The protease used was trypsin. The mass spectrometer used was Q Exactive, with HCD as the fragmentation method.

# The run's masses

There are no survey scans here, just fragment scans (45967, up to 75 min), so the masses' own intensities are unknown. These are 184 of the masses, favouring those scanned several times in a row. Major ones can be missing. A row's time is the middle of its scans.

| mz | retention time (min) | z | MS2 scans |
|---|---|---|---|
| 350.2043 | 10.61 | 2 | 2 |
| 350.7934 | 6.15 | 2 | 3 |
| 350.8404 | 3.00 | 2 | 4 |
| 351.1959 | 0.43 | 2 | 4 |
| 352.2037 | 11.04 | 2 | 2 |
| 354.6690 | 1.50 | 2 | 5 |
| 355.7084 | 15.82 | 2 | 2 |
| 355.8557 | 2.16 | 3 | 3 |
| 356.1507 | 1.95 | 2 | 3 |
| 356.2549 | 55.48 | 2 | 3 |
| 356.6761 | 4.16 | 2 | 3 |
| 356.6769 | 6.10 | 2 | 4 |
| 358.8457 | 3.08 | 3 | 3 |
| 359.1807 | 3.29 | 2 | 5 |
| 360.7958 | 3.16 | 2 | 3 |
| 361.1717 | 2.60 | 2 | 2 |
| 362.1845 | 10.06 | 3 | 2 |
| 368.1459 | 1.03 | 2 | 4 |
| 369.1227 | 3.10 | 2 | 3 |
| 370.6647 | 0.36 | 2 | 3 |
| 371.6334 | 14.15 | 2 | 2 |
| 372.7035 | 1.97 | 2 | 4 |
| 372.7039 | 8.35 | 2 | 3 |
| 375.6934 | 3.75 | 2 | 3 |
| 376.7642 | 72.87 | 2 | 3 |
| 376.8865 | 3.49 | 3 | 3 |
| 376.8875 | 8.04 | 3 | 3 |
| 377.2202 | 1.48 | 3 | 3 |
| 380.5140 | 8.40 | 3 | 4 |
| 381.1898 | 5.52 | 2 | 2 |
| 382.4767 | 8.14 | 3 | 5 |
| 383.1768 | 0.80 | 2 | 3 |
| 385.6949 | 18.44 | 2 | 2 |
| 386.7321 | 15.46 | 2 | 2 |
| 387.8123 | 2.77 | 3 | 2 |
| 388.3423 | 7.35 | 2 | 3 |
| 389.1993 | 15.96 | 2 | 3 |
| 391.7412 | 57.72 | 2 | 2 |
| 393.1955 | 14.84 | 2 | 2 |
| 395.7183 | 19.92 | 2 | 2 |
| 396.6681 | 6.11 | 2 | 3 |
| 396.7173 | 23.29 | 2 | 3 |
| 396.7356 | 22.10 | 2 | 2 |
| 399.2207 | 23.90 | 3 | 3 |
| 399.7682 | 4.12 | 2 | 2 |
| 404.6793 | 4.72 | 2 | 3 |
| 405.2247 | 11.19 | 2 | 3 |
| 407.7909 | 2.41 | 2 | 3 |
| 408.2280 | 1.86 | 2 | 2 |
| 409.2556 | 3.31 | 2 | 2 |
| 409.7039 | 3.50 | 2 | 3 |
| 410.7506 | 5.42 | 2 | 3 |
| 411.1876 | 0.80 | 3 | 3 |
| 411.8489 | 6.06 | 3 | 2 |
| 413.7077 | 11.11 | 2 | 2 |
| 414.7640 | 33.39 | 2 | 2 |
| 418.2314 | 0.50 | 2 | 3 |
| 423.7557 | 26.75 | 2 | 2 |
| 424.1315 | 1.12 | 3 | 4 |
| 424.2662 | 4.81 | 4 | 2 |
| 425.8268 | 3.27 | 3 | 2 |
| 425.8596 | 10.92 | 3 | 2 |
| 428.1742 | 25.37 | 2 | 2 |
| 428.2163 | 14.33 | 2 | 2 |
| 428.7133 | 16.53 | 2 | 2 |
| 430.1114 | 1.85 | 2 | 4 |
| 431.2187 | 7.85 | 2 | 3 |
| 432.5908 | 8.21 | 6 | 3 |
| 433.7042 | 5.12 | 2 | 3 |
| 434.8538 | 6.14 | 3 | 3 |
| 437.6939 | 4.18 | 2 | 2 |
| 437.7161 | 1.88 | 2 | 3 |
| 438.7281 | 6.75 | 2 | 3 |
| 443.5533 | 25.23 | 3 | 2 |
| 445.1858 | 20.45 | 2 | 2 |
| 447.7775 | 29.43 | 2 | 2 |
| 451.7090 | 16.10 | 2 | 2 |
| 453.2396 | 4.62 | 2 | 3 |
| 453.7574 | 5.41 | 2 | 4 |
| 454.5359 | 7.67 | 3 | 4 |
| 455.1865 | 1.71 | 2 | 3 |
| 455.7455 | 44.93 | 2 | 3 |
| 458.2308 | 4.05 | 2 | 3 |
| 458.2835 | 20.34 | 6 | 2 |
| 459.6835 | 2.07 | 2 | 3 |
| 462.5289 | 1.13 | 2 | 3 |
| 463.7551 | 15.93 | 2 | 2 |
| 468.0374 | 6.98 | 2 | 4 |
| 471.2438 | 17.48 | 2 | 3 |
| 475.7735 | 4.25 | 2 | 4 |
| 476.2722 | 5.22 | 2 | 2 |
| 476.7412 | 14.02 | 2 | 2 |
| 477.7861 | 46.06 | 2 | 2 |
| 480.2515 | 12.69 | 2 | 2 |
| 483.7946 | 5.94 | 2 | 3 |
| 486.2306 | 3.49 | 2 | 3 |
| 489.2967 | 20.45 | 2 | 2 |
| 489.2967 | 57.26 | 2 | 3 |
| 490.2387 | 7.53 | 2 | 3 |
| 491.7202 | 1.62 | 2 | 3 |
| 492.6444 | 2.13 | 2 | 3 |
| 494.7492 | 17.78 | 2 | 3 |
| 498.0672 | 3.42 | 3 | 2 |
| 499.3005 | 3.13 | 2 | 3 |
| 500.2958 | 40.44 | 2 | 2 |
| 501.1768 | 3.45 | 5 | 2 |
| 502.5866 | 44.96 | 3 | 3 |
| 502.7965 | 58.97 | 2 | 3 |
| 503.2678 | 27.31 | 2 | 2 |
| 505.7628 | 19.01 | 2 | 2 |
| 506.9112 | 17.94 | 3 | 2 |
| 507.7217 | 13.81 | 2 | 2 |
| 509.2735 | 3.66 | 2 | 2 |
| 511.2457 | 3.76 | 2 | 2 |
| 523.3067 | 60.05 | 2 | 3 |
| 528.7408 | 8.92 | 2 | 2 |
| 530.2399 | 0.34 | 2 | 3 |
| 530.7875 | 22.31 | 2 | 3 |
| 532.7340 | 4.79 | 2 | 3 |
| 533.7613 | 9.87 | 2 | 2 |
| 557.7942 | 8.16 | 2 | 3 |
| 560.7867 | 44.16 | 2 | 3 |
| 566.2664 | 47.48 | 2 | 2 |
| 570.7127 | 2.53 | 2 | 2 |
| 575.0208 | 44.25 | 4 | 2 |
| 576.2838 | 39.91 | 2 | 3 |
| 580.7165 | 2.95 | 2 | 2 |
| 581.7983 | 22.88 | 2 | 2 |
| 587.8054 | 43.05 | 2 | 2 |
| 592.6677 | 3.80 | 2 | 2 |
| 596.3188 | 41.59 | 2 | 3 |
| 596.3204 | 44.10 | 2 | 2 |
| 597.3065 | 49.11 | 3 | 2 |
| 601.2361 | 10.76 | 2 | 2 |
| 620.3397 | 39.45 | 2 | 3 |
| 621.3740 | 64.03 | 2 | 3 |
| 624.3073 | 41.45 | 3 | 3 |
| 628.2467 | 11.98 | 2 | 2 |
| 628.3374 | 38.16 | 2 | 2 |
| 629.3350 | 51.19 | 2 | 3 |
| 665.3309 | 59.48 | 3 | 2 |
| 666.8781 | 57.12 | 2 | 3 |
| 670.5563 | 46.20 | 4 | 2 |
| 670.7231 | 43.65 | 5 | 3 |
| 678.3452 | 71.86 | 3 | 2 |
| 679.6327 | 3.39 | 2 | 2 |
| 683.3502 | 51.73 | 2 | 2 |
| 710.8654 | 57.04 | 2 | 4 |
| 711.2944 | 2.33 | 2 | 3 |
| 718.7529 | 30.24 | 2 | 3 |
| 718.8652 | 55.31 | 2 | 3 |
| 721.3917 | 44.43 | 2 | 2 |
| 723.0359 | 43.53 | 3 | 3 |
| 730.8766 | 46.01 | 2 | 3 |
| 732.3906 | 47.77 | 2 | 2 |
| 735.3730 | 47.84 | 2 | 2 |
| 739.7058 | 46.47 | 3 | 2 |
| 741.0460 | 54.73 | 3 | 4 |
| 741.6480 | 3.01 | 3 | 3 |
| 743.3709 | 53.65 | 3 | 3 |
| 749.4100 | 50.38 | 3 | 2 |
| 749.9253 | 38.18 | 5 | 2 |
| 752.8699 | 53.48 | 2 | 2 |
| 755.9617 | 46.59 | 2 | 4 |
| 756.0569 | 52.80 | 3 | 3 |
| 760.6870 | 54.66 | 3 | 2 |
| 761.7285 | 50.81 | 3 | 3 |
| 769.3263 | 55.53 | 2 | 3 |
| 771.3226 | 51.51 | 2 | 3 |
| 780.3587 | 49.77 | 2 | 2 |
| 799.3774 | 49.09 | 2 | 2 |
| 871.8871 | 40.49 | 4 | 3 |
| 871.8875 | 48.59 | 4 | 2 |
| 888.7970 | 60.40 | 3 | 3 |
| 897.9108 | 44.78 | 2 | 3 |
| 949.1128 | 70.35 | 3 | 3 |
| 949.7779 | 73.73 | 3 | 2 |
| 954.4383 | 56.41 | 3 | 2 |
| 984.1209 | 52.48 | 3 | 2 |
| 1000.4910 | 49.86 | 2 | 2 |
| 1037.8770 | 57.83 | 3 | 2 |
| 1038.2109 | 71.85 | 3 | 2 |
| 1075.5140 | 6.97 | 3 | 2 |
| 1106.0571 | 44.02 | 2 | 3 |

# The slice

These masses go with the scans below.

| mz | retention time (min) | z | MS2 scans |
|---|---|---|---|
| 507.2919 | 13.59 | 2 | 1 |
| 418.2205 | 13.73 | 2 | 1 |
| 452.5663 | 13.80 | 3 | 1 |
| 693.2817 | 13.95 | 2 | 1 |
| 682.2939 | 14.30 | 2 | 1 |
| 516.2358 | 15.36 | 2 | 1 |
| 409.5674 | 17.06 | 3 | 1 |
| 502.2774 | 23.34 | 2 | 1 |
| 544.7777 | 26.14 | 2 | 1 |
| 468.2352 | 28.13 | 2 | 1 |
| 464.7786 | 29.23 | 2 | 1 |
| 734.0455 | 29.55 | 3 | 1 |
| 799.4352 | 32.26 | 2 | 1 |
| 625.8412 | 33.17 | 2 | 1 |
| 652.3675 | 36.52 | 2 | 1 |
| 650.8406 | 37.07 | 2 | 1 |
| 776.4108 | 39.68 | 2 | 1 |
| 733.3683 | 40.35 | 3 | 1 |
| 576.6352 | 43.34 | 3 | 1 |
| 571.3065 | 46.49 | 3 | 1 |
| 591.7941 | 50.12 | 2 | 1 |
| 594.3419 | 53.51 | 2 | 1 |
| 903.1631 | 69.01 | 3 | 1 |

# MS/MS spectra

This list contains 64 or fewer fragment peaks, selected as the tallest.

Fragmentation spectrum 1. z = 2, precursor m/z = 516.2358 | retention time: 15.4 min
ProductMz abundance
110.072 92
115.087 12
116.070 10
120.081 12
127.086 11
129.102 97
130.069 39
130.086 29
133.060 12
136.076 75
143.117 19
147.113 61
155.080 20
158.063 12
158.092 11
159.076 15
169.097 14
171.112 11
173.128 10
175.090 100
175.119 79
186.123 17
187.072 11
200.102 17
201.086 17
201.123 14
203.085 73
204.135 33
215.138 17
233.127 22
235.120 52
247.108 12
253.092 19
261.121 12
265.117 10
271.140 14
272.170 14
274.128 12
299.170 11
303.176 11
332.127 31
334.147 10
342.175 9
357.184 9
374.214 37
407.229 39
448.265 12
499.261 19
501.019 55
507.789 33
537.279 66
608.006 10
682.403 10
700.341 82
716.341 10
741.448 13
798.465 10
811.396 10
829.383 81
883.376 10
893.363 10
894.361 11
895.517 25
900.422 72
Explained peaks: y1 (175.119); y2 (303.176); y3 (374.214); y4 (537.279); y5 (700.341); y6 (829.383); y7 (900.422); b2 (203.085); b3 (332.127); y1-NH3 (158.092); y3-NH3 (357.184); a2 (175.090); AQ internal (200.102); AE internal (201.086); imm. Y (136.076)
Leading candidate: MAEYYAQR
Assignment confidence: 0.99

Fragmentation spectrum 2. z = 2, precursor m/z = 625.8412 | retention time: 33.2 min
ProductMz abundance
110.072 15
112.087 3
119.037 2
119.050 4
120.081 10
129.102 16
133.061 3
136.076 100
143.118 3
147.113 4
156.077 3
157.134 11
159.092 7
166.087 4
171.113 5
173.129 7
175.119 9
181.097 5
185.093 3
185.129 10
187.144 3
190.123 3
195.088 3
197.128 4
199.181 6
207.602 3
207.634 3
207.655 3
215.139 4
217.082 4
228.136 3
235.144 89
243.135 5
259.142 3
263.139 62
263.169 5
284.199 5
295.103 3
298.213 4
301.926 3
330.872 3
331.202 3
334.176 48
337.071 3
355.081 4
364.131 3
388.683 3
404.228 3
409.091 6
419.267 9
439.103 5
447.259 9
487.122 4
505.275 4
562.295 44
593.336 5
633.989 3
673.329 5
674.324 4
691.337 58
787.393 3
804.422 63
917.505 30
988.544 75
Explained peaks: y1 (175.119); y3 (404.228); y4 (505.275); y5 (562.295); y6 (691.337); y7 (804.422); y8 (917.505); y9 (988.544); b2 (263.139); b3 (334.176); b4 (447.259); y2-NH3 (259.142); y6-H2O (673.329); y7-NH3 (787.393); a2 (235.144); a4 (419.267); VA-CO internal (143.118); AL-CO internal (157.134); VA internal (171.113); AL internal (185.129); LE-CO internal (215.139); LE internal (243.135); VAL internal (284.199); ALL internal (298.213); imm. R-NH3 (112.087); imm. Y (136.076)
Leading candidate: YVALLEGTQTR
Assignment confidence: 0.99

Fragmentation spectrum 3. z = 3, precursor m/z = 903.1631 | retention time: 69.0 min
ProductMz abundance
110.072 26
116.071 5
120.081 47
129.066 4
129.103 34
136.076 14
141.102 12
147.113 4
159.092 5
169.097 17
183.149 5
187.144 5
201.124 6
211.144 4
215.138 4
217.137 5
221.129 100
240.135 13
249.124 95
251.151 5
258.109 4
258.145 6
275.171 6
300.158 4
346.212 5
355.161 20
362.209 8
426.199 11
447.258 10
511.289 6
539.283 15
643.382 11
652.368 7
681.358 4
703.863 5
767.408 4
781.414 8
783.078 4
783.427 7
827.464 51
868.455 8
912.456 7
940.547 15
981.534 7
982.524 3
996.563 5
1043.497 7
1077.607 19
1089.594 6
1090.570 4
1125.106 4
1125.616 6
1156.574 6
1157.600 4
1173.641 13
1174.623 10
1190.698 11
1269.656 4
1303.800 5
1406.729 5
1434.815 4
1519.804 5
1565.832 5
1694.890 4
Explained peaks: y1 (147.113); y2 (275.171); y3 (346.212); y4 (447.258); y6 (643.382); y8 (827.464); y9 (940.547); y10 (1077.607); y11 (1190.698); y13 (1434.815); y14 (1565.832); y14^2 (783.427); y15 (1694.890); y18^2 (996.563); y20^2 (1089.594); y21^2 (1125.106); y22^2 (1173.641); b2 (249.124); b3 (362.209); y1-H2O (129.103); y2-NH3 (258.145); a2 (221.129); PA-CO internal (141.102); PA internal (169.097); LP-CO internal (183.149); VT internal (201.124); LP internal (211.144); PAA internal (240.135); LH internal (251.151); AAD internal (258.109); DAL internal (300.158); PAAD internal (355.161); PAADA internal (426.199); PAADAL internal (539.283); imm. H (110.072); imm. F (120.081); y21^2+i (1125.616)
Leading candidate: TFLPAADALLEMMILHLPSPVTAQK
Assignment confidence: 0.99

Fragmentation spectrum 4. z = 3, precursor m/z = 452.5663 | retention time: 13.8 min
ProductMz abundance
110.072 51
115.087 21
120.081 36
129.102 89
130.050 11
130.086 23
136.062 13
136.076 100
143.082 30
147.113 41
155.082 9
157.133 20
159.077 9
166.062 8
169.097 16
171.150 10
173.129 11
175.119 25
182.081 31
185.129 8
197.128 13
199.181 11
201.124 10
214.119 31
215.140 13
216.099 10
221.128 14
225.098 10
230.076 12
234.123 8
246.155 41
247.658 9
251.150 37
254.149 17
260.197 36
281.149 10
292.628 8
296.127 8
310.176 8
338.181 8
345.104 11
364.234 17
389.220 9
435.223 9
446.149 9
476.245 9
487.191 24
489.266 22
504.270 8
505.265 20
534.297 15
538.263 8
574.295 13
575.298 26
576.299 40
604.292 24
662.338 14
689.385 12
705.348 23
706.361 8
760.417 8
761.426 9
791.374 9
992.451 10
Explained peaks: y1 (147.113); y2 (260.197); y4 (489.266); y5 (604.292); y6 (705.348); y9 (992.451); b3 (364.234); y1-H2O (129.102); y1-NH3 (130.086); a2 (199.181); LHS internal (338.181); DND internal (345.104); TDND internal (446.149); imm. H (110.072)
Leading candidate: ILHSAETDNDLK
Assignment confidence: 0.95

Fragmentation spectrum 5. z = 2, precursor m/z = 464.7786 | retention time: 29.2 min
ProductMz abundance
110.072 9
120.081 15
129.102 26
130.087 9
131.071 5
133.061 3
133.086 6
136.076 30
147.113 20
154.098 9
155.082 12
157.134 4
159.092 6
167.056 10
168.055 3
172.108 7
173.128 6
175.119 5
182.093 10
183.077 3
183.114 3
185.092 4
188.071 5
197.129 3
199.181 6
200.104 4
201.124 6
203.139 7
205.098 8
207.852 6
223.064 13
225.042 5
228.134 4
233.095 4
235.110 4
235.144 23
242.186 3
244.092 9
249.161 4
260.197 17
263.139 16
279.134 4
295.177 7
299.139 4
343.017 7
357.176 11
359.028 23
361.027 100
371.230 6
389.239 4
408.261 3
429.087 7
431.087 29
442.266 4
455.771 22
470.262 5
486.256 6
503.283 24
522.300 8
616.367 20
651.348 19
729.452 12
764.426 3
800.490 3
Explained peaks: y1 (147.113); y2 (260.197); y3 (389.239); y4 (503.283); y5 (616.367); y6 (729.452); y7 (800.490); b2 (200.104); y1-H2O (129.102); y1-NH3 (130.087); y2-H2O (242.186); y3-H2O (371.230); y4-NH3 (486.256); b2-H2O (182.093); b2-NH3 (183.077); b3-H2O (295.177); b4-H2O (408.261); b5-H2O (522.300); b6-H2O (651.348); b7-H2O (764.426); a2 (172.108); prec-H2O^2 (455.771); INE internal (357.176); LINE internal (470.262)
Leading candidate: QALINELK
Assignment confidence: 0.99

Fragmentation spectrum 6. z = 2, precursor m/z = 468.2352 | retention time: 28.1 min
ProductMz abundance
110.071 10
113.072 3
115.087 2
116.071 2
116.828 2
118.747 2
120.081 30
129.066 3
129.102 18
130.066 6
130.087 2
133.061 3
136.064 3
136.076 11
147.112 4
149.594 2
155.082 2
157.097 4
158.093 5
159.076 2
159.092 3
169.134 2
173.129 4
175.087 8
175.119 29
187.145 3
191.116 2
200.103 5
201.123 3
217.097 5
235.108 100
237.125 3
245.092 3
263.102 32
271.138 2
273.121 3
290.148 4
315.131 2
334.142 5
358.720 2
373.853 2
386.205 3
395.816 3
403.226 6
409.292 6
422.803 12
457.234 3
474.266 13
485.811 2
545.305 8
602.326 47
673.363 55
Explained peaks: y1 (175.119); y2 (290.148); y3 (403.226); y4 (474.266); y5 (545.305); y6 (602.326); y7 (673.363); b2 (263.102); b3 (334.142); y1-NH3 (158.093); y2-NH3 (273.121); y3-NH3 (386.205); y4-NH3 (457.234); b2-H2O (245.092); a2 (235.108); AG internal (129.066); AGA internal (200.103); AGAA internal (271.138); imm. F (120.081)
Leading candidate: DFAGAALDR
Assignment confidence: 0.99

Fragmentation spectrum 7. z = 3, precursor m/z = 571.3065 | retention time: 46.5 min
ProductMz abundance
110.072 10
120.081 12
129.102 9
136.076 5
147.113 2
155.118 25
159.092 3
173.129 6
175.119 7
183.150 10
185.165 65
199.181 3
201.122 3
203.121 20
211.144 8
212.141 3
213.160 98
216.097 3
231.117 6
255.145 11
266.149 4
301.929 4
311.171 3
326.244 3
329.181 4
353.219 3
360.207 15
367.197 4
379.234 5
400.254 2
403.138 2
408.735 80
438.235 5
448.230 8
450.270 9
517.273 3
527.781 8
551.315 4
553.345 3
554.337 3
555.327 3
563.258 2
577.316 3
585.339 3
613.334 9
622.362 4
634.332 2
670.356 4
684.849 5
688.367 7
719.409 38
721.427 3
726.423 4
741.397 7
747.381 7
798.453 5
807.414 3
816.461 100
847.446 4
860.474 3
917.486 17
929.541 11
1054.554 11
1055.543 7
Explained peaks: y1 (175.119); y3 (448.230); y4 (563.258); y6 (747.381); y7 (860.474); y8 (917.486); y9 (1054.554); y9^2 (527.781); y10^2 (577.316); y11^2 (634.332); y12^2 (684.849); y13^2 (741.397); b2 (231.117); a2 (203.121); imm. H (110.072); imm. W (159.092)
Leading candidate: VMLTNVHGIALDSWR
Assignment confidence: 0.99

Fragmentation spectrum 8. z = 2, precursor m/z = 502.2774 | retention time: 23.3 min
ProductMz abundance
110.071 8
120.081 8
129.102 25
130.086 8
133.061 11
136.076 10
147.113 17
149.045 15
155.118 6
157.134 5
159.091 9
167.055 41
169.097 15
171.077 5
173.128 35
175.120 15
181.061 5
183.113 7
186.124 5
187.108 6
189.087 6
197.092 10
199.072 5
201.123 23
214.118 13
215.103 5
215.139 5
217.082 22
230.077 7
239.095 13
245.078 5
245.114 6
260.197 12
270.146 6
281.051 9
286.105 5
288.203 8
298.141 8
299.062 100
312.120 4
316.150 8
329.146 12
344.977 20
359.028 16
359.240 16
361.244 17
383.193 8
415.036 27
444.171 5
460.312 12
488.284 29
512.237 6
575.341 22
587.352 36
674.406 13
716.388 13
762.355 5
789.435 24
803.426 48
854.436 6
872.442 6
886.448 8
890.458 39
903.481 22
Explained peaks: y1 (147.113); y2 (260.197); y3 (361.244); y4 (460.312); y5 (575.341); y6 (674.406); y7 (789.435); y8 (903.481); b2 (214.118); b3 (329.146); y1-H2O (129.102); y1-NH3 (130.086); y8-NH3 (886.448); b2-NH3 (197.092); b3-NH3 (312.120); a2 (186.124); DVT-H2O internal (298.141); DVT internal (316.150); NDVD internal (444.171)
Leading candidate: VNDVDVTIK as its M+1 isotope
Assignment confidence: 0.99

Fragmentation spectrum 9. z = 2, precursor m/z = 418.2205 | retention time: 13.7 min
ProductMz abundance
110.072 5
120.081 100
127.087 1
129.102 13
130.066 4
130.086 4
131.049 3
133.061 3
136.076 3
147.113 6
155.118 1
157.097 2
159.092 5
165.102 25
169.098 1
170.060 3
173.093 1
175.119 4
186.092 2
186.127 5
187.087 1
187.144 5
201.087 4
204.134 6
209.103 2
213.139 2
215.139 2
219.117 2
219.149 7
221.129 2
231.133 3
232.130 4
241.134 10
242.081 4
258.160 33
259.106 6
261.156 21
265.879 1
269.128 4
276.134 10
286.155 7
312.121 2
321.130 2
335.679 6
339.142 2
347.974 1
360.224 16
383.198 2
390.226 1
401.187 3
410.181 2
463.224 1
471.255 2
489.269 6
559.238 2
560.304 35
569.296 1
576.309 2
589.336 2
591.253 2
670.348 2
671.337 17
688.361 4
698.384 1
Explained peaks: y1 (147.113); y2 (204.134); y3 (261.156); y4 (360.224); y5 (489.269); y6 (560.304); y7 (688.361); b2 (276.134); y1-H2O (129.102); y1-NH3 (130.086); y5-H2O (471.255); y7-H2O (670.348); y7-NH3 (671.337); y7-H2O^2 (335.679); b2-NH3 (259.106); VG internal (157.097); AE-CO internal (173.093); AE internal (201.087); imm. F (120.081)
Leading candidate: FQAEVGGK
Assignment confidence: 0.99

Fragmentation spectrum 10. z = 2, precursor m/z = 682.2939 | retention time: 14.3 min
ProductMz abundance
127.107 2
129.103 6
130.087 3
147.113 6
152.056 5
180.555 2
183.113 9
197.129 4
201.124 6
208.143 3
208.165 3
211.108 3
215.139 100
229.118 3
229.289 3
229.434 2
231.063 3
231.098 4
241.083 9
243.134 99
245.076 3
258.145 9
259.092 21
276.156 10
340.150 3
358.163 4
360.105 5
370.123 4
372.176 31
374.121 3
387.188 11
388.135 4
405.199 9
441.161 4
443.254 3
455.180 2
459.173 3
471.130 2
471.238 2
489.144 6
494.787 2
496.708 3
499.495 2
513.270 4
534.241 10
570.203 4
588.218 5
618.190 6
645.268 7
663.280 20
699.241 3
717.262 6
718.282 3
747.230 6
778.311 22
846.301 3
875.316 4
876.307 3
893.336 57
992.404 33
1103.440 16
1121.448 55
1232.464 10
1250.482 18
Explained peaks: y1 (147.113); y2 (276.156); y3 (405.199); y4 (534.241); y5 (663.280); y6 (778.311); y7 (893.336); y8 (992.404); y8^2 (496.708); y9 (1121.448); y10 (1250.482); b2 (243.134); b3 (372.176); b4 (471.238); y1-H2O (129.103); y1-NH3 (130.087); y2-H2O (258.145); y3-H2O (387.188); y5-H2O (645.268); y7-H2O (875.316); y7-NH3 (876.307); y9-H2O (1103.440); a2 (215.139); EV-CO internal (201.124); EV-H2O internal (211.108); EV internal (229.118); DD internal (231.063); EE-CO internal (231.098); EE-H2O internal (241.083); DE internal (245.076); EE internal (259.092); EEV-H2O internal (340.150); EEV internal (358.163); DDE internal (360.105); EEE-H2O internal (370.123); DEE internal (374.121); EEE internal (388.135); EVDD internal (459.173); DDEE internal (489.144)
Leading candidate: IEEVDDEEEEK
Assignment confidence: 0.99

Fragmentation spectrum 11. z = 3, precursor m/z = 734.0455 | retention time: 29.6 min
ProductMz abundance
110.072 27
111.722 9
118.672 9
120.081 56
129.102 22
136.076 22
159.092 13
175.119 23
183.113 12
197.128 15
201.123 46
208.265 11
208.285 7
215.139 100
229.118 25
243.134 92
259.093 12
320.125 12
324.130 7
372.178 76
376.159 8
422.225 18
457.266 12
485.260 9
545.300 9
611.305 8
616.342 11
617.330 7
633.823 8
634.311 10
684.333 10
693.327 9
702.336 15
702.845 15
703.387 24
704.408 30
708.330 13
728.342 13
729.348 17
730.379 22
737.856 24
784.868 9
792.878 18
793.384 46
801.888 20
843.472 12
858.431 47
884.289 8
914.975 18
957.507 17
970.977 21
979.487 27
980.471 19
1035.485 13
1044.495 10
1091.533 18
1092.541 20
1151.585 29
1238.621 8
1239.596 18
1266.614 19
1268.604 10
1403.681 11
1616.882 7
Explained peaks: y1 (175.119); y4 (545.300); y5 (616.342); y6 (730.379); y7 (843.472); y8 (957.507); y10 (1151.585); y11 (1266.614); y11^2 (633.823); y12 (1403.681); y12^2 (702.336); y13^2 (737.856); y14^2 (801.888); y15^2 (858.431); y16^2 (914.975); y17^2 (979.487); b2 (243.134); b3 (372.178); b4 (485.260); b14^2 (792.878); y12-H2O^2 (693.327); y13-NH3^2 (729.348); y14-NH3^2 (793.384); y17-NH3^2 (970.977); y18-NH3^2 (1035.485); a2 (215.139); a4 (457.266); EE internal (259.093); AHD internal (324.130); imm. H (110.072)
Leading candidate: LEEIIQAHDGHNLNAQLER
Assignment confidence: 0.99

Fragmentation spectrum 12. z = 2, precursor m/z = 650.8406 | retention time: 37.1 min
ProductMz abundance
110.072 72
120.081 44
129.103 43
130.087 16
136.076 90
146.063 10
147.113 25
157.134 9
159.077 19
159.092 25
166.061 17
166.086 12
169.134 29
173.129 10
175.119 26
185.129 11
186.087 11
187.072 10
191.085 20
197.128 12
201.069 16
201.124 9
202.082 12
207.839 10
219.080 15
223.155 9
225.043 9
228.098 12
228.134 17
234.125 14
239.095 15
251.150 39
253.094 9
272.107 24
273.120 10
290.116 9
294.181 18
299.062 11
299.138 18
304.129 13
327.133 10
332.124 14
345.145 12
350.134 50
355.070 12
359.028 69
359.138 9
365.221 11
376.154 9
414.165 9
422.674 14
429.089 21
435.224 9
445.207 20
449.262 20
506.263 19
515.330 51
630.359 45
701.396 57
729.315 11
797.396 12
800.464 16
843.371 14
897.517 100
Explained peaks: y1 (175.119); y5 (515.330); y6 (630.359); y7 (701.396); y8 (800.464); y9 (897.517); y9^2 (449.262); b2 (219.080); b3 (290.116); b9 (843.371); b2-H2O (201.069); b3-H2O (272.107); a2 (191.085); GGL internal (228.134); SAN internal (273.120)
Leading candidate: MSANPVAN(+0.98)GGLLR
Assignment confidence: 0.99

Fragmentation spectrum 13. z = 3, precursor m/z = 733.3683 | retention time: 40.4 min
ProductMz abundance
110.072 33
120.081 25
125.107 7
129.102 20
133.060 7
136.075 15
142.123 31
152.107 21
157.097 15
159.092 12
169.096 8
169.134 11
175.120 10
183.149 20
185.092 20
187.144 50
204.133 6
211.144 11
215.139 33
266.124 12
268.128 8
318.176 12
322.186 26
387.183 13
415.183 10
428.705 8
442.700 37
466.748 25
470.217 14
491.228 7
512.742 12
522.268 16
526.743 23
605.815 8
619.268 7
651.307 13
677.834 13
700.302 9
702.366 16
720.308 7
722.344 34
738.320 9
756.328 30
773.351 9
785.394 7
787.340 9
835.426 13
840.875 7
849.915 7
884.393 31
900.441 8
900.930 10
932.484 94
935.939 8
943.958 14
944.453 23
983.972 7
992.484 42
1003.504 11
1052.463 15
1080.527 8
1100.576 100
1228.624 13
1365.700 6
Explained peaks: y1 (175.120); y2 (322.186); y4 (522.268); y5 (651.307); y6 (722.344); y7 (835.426); y8 (932.484); y8^2 (466.748); y9 (1003.504); y10 (1100.576); y11 (1228.624); y12 (1365.700); y14^2 (785.394); y15^2 (849.915); y16^2 (900.441); y17^2 (943.958); y18^2 (992.484); b2 (215.139); y11-H2O^2 (605.815); y18-NH3^2 (983.972); b10-H2O (1080.527); a2 (187.144); PS-CO internal (157.097); PA internal (169.096); PL-CO internal (183.149); PS internal (185.092); PL internal (211.144); HQ internal (266.124); PSTE internal (415.183); GFHQ internal (470.217); PSTEGF internal (619.268); imm. H (110.072); imm. F (120.081); y17^2+i (944.453)
Leading candidate: LTPSTEGFHQPAPLAEAEFR
Assignment confidence: 0.99

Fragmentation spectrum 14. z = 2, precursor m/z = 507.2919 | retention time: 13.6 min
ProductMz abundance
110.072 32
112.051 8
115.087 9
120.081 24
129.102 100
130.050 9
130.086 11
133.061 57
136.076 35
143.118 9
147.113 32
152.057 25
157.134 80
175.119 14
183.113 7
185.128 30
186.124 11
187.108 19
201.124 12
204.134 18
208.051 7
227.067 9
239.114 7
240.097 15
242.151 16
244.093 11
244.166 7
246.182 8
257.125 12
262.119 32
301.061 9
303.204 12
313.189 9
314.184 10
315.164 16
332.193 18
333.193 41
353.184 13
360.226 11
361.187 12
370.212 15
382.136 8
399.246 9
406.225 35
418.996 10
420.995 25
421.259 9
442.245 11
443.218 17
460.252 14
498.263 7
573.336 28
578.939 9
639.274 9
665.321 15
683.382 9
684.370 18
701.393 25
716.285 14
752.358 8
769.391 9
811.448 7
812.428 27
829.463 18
Explained peaks: y1 (147.113); y2 (204.134); y3 (332.193); y4 (460.252); y5 (573.336); y6 (701.393); y7 (829.463); b2 (185.128); b3 (313.189); y1-H2O (129.102); y1-NH3 (130.086); y2-H2O (186.124); y2-NH3 (187.108); y3-H2O (314.184); y3-NH3 (315.164); y4-H2O (442.245); y6-NH3 (684.370); y7-NH3 (812.428); a2 (157.134)
Leading candidate: ALQQLQQGK
Assignment confidence: 0.99

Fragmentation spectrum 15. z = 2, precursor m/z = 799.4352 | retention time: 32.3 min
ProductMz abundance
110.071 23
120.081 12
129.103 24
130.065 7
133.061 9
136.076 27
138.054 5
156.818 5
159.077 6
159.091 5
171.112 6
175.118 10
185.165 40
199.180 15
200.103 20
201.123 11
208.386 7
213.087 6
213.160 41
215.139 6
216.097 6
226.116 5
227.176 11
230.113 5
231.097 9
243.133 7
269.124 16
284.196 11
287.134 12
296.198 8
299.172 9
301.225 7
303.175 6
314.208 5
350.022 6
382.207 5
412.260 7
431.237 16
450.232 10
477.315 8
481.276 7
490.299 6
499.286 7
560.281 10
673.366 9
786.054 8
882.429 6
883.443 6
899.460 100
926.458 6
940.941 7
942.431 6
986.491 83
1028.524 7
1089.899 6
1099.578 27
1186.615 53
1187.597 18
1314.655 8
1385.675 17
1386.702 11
Explained peaks: y1 (175.118); y2 (303.175); y3 (431.237); y4 (560.281); y5 (673.366); y7 (899.460); y7^2 (450.232); y8 (986.491); y9 (1099.578); y10 (1186.615); y11 (1314.655); y12 (1385.675); b2 (213.160); b3 (284.196); b4 (412.260); b5 (499.286); y7-NH3 (882.429); b5-H2O (481.276); a2 (185.165); VA internal (171.112); AQ internal (200.103); SL internal (201.123); EL-CO internal (215.139); QS internal (216.097); EL internal (243.133); AQS-H2O internal (269.124); AQS internal (287.134); VAQ internal (299.172)
Leading candidate: IVAQSLSPELEQQR
Assignment confidence: 0.99

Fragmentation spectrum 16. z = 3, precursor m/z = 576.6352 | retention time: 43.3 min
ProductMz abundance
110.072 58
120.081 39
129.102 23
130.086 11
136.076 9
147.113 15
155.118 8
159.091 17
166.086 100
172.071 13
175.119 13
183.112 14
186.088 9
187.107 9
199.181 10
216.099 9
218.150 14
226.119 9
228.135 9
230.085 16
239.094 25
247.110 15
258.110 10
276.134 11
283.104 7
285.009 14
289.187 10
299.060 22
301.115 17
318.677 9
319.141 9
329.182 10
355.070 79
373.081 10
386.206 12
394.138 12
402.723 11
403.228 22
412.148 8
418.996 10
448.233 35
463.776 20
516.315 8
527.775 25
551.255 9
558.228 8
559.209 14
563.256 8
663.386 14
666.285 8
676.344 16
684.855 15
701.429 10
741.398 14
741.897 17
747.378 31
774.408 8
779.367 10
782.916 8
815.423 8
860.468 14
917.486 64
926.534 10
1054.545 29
Relative to scan 7, the neutral mass is about 15.99 Da heavier. The peaks in common include that scan's y4, y6, y7, y8, y9, y9^2, y12^2 and y13^2. Moved by the same mass: scan 7's b2 to 247.110.
Explained peaks: y1 (175.119); y3 (448.233); y4 (563.256); y5 (676.344); y6 (747.378); y7 (860.468); y8 (917.486); y9 (1054.545); y9^2 (527.775); y12^2 (684.855); y13^2 (741.398); b2 (247.110); b2-CH4SO (183.112); LTN internal (329.182); imm. H (110.072); imm. W (159.091); y13^2+i (741.897)
Leading candidate: VM(+15.99)LTNVHGIALDSWR
Assignment confidence: 0.99

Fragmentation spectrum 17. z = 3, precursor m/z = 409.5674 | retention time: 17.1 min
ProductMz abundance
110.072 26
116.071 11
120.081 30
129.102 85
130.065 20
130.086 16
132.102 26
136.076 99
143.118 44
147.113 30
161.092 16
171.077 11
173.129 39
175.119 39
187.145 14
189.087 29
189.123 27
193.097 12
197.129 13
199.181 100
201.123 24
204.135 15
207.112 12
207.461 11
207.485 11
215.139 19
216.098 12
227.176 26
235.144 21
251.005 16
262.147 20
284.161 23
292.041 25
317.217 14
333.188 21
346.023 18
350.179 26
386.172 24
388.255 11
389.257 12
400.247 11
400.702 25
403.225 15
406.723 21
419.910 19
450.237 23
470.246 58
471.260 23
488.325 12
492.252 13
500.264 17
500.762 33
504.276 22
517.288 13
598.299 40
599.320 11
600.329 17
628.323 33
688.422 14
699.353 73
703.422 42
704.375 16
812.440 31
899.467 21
Explained peaks: y1 (175.119); y2 (262.147); y3 (333.188); y4 (470.246); y5 (598.299); y6 (699.353); y6^2 (350.179); y7 (812.440); y7^2 (406.723); y8 (899.467); y8^2 (450.237); y9^2 (500.762); b2 (227.176); y9-NH3^2 (492.252); a2 (199.181); imm. H (110.072)
Leading candidate: IITSLTQHASR
Assignment confidence: 0.99

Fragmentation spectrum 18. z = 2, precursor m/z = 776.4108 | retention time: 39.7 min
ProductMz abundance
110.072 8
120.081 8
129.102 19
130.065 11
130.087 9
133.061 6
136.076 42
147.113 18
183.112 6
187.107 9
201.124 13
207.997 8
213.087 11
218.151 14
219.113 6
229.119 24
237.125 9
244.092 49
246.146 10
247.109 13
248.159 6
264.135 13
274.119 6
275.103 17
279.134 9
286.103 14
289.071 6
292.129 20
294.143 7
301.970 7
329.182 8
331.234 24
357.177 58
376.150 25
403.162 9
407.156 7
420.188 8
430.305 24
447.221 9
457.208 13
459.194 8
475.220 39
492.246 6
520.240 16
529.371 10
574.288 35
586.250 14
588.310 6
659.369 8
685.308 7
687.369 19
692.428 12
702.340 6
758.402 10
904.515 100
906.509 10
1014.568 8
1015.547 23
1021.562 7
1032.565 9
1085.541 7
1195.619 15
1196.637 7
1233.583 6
Explained peaks: y1 (147.113); y2 (218.151); y3 (331.234); y4 (430.305); y5 (529.371); y6 (692.428); y8 (904.515); y9 (1032.565); b2 (229.119); b3 (357.177); b4 (520.240); y1-H2O (129.102); y1-NH3 (130.087); y9-H2O (1014.568); y9-NH3 (1015.547); a2 (201.124); a3 (329.182); a4 (492.246); PD internal (213.087); DQ internal (244.092); QY-CO internal (264.135); QY internal (292.129); PDY internal (376.150); DQY internal (407.156); QYQ internal (420.188); PDYV internal (475.220); PDYVV internal (574.288); PDYVVL internal (687.369); imm. Y (136.076)
Leading candidate: IDQYQPDYVVLAK
Assignment confidence: 0.99

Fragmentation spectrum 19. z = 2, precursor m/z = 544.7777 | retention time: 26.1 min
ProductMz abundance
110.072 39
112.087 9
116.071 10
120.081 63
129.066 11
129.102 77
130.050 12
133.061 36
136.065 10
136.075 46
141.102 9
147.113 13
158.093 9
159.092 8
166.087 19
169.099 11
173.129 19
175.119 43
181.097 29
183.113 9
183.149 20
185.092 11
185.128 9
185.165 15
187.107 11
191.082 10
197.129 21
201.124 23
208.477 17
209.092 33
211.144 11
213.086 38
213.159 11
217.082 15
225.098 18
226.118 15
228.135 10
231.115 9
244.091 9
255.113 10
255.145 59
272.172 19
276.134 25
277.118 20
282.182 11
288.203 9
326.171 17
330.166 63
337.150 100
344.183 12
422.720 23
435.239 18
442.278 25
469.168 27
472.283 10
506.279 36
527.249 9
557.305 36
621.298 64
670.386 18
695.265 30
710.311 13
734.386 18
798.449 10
Explained peaks: y1 (175.119); y2 (288.203); y3 (435.239); y4 (506.279); y5 (621.298); y6 (734.386); y1-NH3 (158.093); y4-CH4SO (442.278); y5-CH4SO (557.305); y6-CH4SO (670.386); y7-CH4SO (798.449); y7-H2O^2 (422.720); b2-H2O (209.092); b3-H2O (337.150); imm. R-NH3 (112.087)
Leading candidate: EPQLDAM(+15.99)LR
Assignment confidence: 0.99

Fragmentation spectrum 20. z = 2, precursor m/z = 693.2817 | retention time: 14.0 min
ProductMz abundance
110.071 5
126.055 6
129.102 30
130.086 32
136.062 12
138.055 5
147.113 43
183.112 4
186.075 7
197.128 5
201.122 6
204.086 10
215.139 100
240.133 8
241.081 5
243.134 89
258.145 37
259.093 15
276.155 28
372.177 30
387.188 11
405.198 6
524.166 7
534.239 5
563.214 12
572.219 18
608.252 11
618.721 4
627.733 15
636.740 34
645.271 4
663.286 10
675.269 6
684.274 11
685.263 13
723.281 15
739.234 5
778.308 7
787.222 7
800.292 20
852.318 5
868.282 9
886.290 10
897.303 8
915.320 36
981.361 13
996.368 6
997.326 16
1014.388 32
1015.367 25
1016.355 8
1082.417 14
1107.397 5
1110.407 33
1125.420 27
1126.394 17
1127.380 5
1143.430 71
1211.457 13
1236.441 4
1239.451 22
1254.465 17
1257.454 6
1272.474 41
Relative to scan 10, this peptide measures about 21.98 Da heavier. The peaks in common include that scan's b2, b3, y1, y2, y3, y4, y5 and y6. Moved by the same mass: that scan's y7 to 915.320, y8 to 1014.388, y9 to 1143.430, y10 to 1272.474.
Explained peaks: y1 (147.113); y2 (276.155); y3 (405.198); y4 (534.239); y5 (663.286); y6 (778.308); y7 (915.320); y8 (1014.388); y9 (1143.430); y9^2 (572.219); y10 (1272.474); y10^2 (636.740); b2 (243.134); b3 (372.177); b5 (608.252); b6 (723.281); b7 (852.318); b8 (981.361); b9 (1110.407); b10 (1239.451); y1-H2O (129.102); y1-NH3 (130.086); y2-H2O (258.145); y3-H2O (387.188); y5-H2O (645.271); y7-H2O (897.303); y8-H2O (996.368); y9-H2O (1125.420); y9-NH3 (1126.394); y9-H2O^2 (563.214); y10-H2O (1254.465); y10-H2O^2 (627.733); a2 (215.139); a9 (1082.417); a10 (1211.457); prec-H2O^2 (684.274); EE-H2O internal (241.081); EE internal (259.093)
Leading candidate: IEEVDDEEEEK plus a sodium ion in place of a proton (+21.982 Da), site not determined
Assignment confidence: 0.90

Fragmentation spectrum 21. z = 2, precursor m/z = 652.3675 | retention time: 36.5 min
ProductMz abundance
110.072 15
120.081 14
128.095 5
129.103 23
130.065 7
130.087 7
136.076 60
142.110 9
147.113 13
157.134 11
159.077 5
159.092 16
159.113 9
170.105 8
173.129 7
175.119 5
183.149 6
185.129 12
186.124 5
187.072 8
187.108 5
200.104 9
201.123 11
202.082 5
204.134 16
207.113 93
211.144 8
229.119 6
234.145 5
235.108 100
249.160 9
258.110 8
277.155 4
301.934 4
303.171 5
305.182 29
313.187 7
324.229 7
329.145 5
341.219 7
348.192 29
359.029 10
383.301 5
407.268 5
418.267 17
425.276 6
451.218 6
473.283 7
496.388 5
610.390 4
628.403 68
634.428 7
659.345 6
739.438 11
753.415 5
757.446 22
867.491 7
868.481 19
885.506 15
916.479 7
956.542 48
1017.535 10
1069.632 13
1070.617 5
Explained peaks: y1 (147.113); y2 (204.134); y3 (305.182); y4 (418.267); y6 (628.403); y7 (757.446); y8 (885.506); y9 (956.542); y10 (1069.632); b2 (235.108); b3 (348.192); y1-H2O (129.103); y1-NH3 (130.087); y2-H2O (186.124); y2-NH3 (187.108); y6-H2O (610.390); y7-H2O (739.438); y8-H2O (867.491); y8-NH3 (868.481); a2 (207.113); IA-CO internal (157.134); TG internal (159.077); PL-CO internal (183.149); IA internal (185.129); AQ internal (200.104); PL internal (211.144); YI-CO internal (249.160); QE internal (258.110); YI internal (277.155); IAQ internal (313.187); PLL internal (324.229); AQE internal (329.145); PLLT internal (425.276); imm. Y (136.076)
Leading candidate: AYIAQEPLLTGK
Assignment confidence: 0.99

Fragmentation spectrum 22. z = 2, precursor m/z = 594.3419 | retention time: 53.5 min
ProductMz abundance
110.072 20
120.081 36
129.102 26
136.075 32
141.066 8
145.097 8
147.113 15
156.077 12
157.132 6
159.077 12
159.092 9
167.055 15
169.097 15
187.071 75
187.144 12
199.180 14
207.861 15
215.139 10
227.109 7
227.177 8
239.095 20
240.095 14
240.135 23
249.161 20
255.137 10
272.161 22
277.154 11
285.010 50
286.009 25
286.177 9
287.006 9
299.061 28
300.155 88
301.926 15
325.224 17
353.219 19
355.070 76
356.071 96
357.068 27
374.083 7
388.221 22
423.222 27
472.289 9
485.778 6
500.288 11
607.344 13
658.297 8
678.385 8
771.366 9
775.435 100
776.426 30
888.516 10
Explained peaks: y1 (147.113); y3 (423.222); y5 (607.344); y6 (678.385); y7 (775.435); y7^2 (388.221); y8 (888.516); b2 (187.071); b3 (300.155); y1-H2O (129.102); a2 (159.077); a3 (272.161); PAA internal (240.135); LPAA internal (353.219); PAAIF internal (500.288); imm. F (120.081)
Leading candidate: GELLPAAIFEK
Assignment confidence: 0.99

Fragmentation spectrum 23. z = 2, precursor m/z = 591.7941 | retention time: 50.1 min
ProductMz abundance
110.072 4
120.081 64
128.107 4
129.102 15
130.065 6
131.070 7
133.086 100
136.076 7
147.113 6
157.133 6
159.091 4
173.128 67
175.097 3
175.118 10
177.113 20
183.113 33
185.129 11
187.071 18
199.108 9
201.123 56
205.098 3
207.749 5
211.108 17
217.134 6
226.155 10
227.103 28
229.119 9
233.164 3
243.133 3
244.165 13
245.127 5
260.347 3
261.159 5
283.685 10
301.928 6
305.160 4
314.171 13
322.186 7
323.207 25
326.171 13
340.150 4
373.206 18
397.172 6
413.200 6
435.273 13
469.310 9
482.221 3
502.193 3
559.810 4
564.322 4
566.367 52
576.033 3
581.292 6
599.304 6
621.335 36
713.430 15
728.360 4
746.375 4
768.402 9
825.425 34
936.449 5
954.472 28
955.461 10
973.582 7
Explained peaks: y1 (175.118); y2 (322.186); y3 (435.273); y4 (564.322); y5 (621.335); y6 (768.402); y7 (825.425); y8 (954.472); b2 (229.119); y2-NH3 (305.160); y8-H2O (936.449); b2-H2O (211.108); b3-H2O (340.150); b4-H2O (397.172); a2 (201.123); imm. F (120.081)
Leading candidate: EVEGFGELFR
Assignment confidence: 0.99

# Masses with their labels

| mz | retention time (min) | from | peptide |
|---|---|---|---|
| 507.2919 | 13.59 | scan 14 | ALQQLQQGK |
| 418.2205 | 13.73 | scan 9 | FQAEVGGK |
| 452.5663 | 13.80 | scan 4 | ILHSAETDNDLK |
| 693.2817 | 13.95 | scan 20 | IEEVDDEEEEK with a sodium ion in place of a proton (+21.982 Da); the site is not settled |
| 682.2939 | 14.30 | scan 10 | IEEVDDEEEEK |
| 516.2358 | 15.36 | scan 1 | MAEYYAQR |
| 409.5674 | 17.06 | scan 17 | IITSLTQHASR |
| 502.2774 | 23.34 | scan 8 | VNDVDVTIK as its M+1 isotope |
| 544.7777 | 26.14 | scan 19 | EPQLDAM(+15.99)LR |
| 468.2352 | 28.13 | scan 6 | DFAGAALDR |
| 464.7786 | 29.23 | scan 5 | QALINELK |
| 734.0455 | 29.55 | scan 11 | LEEIIQAHDGHNLNAQLER |
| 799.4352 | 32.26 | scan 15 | IVAQSLSPELEQQR |
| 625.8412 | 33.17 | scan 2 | YVALLEGTQTR |
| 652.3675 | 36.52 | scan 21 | AYIAQEPLLTGK |
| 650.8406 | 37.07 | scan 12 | MSANPVAN(+0.98)GGLLR |
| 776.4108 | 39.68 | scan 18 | IDQYQPDYVVLAK |
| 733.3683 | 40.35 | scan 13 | LTPSTEGFHQPAPLAEAEFR |
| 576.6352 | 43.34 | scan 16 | VM(+15.99)LTNVHGIALDSWR |
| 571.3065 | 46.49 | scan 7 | VMLTNVHGIALDSWR |
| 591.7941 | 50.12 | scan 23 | EVEGFGELFR |
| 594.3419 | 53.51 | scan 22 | GELLPAAIFEK |
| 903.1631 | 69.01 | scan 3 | TFLPAADALLEMMILHLPSPVTAQK |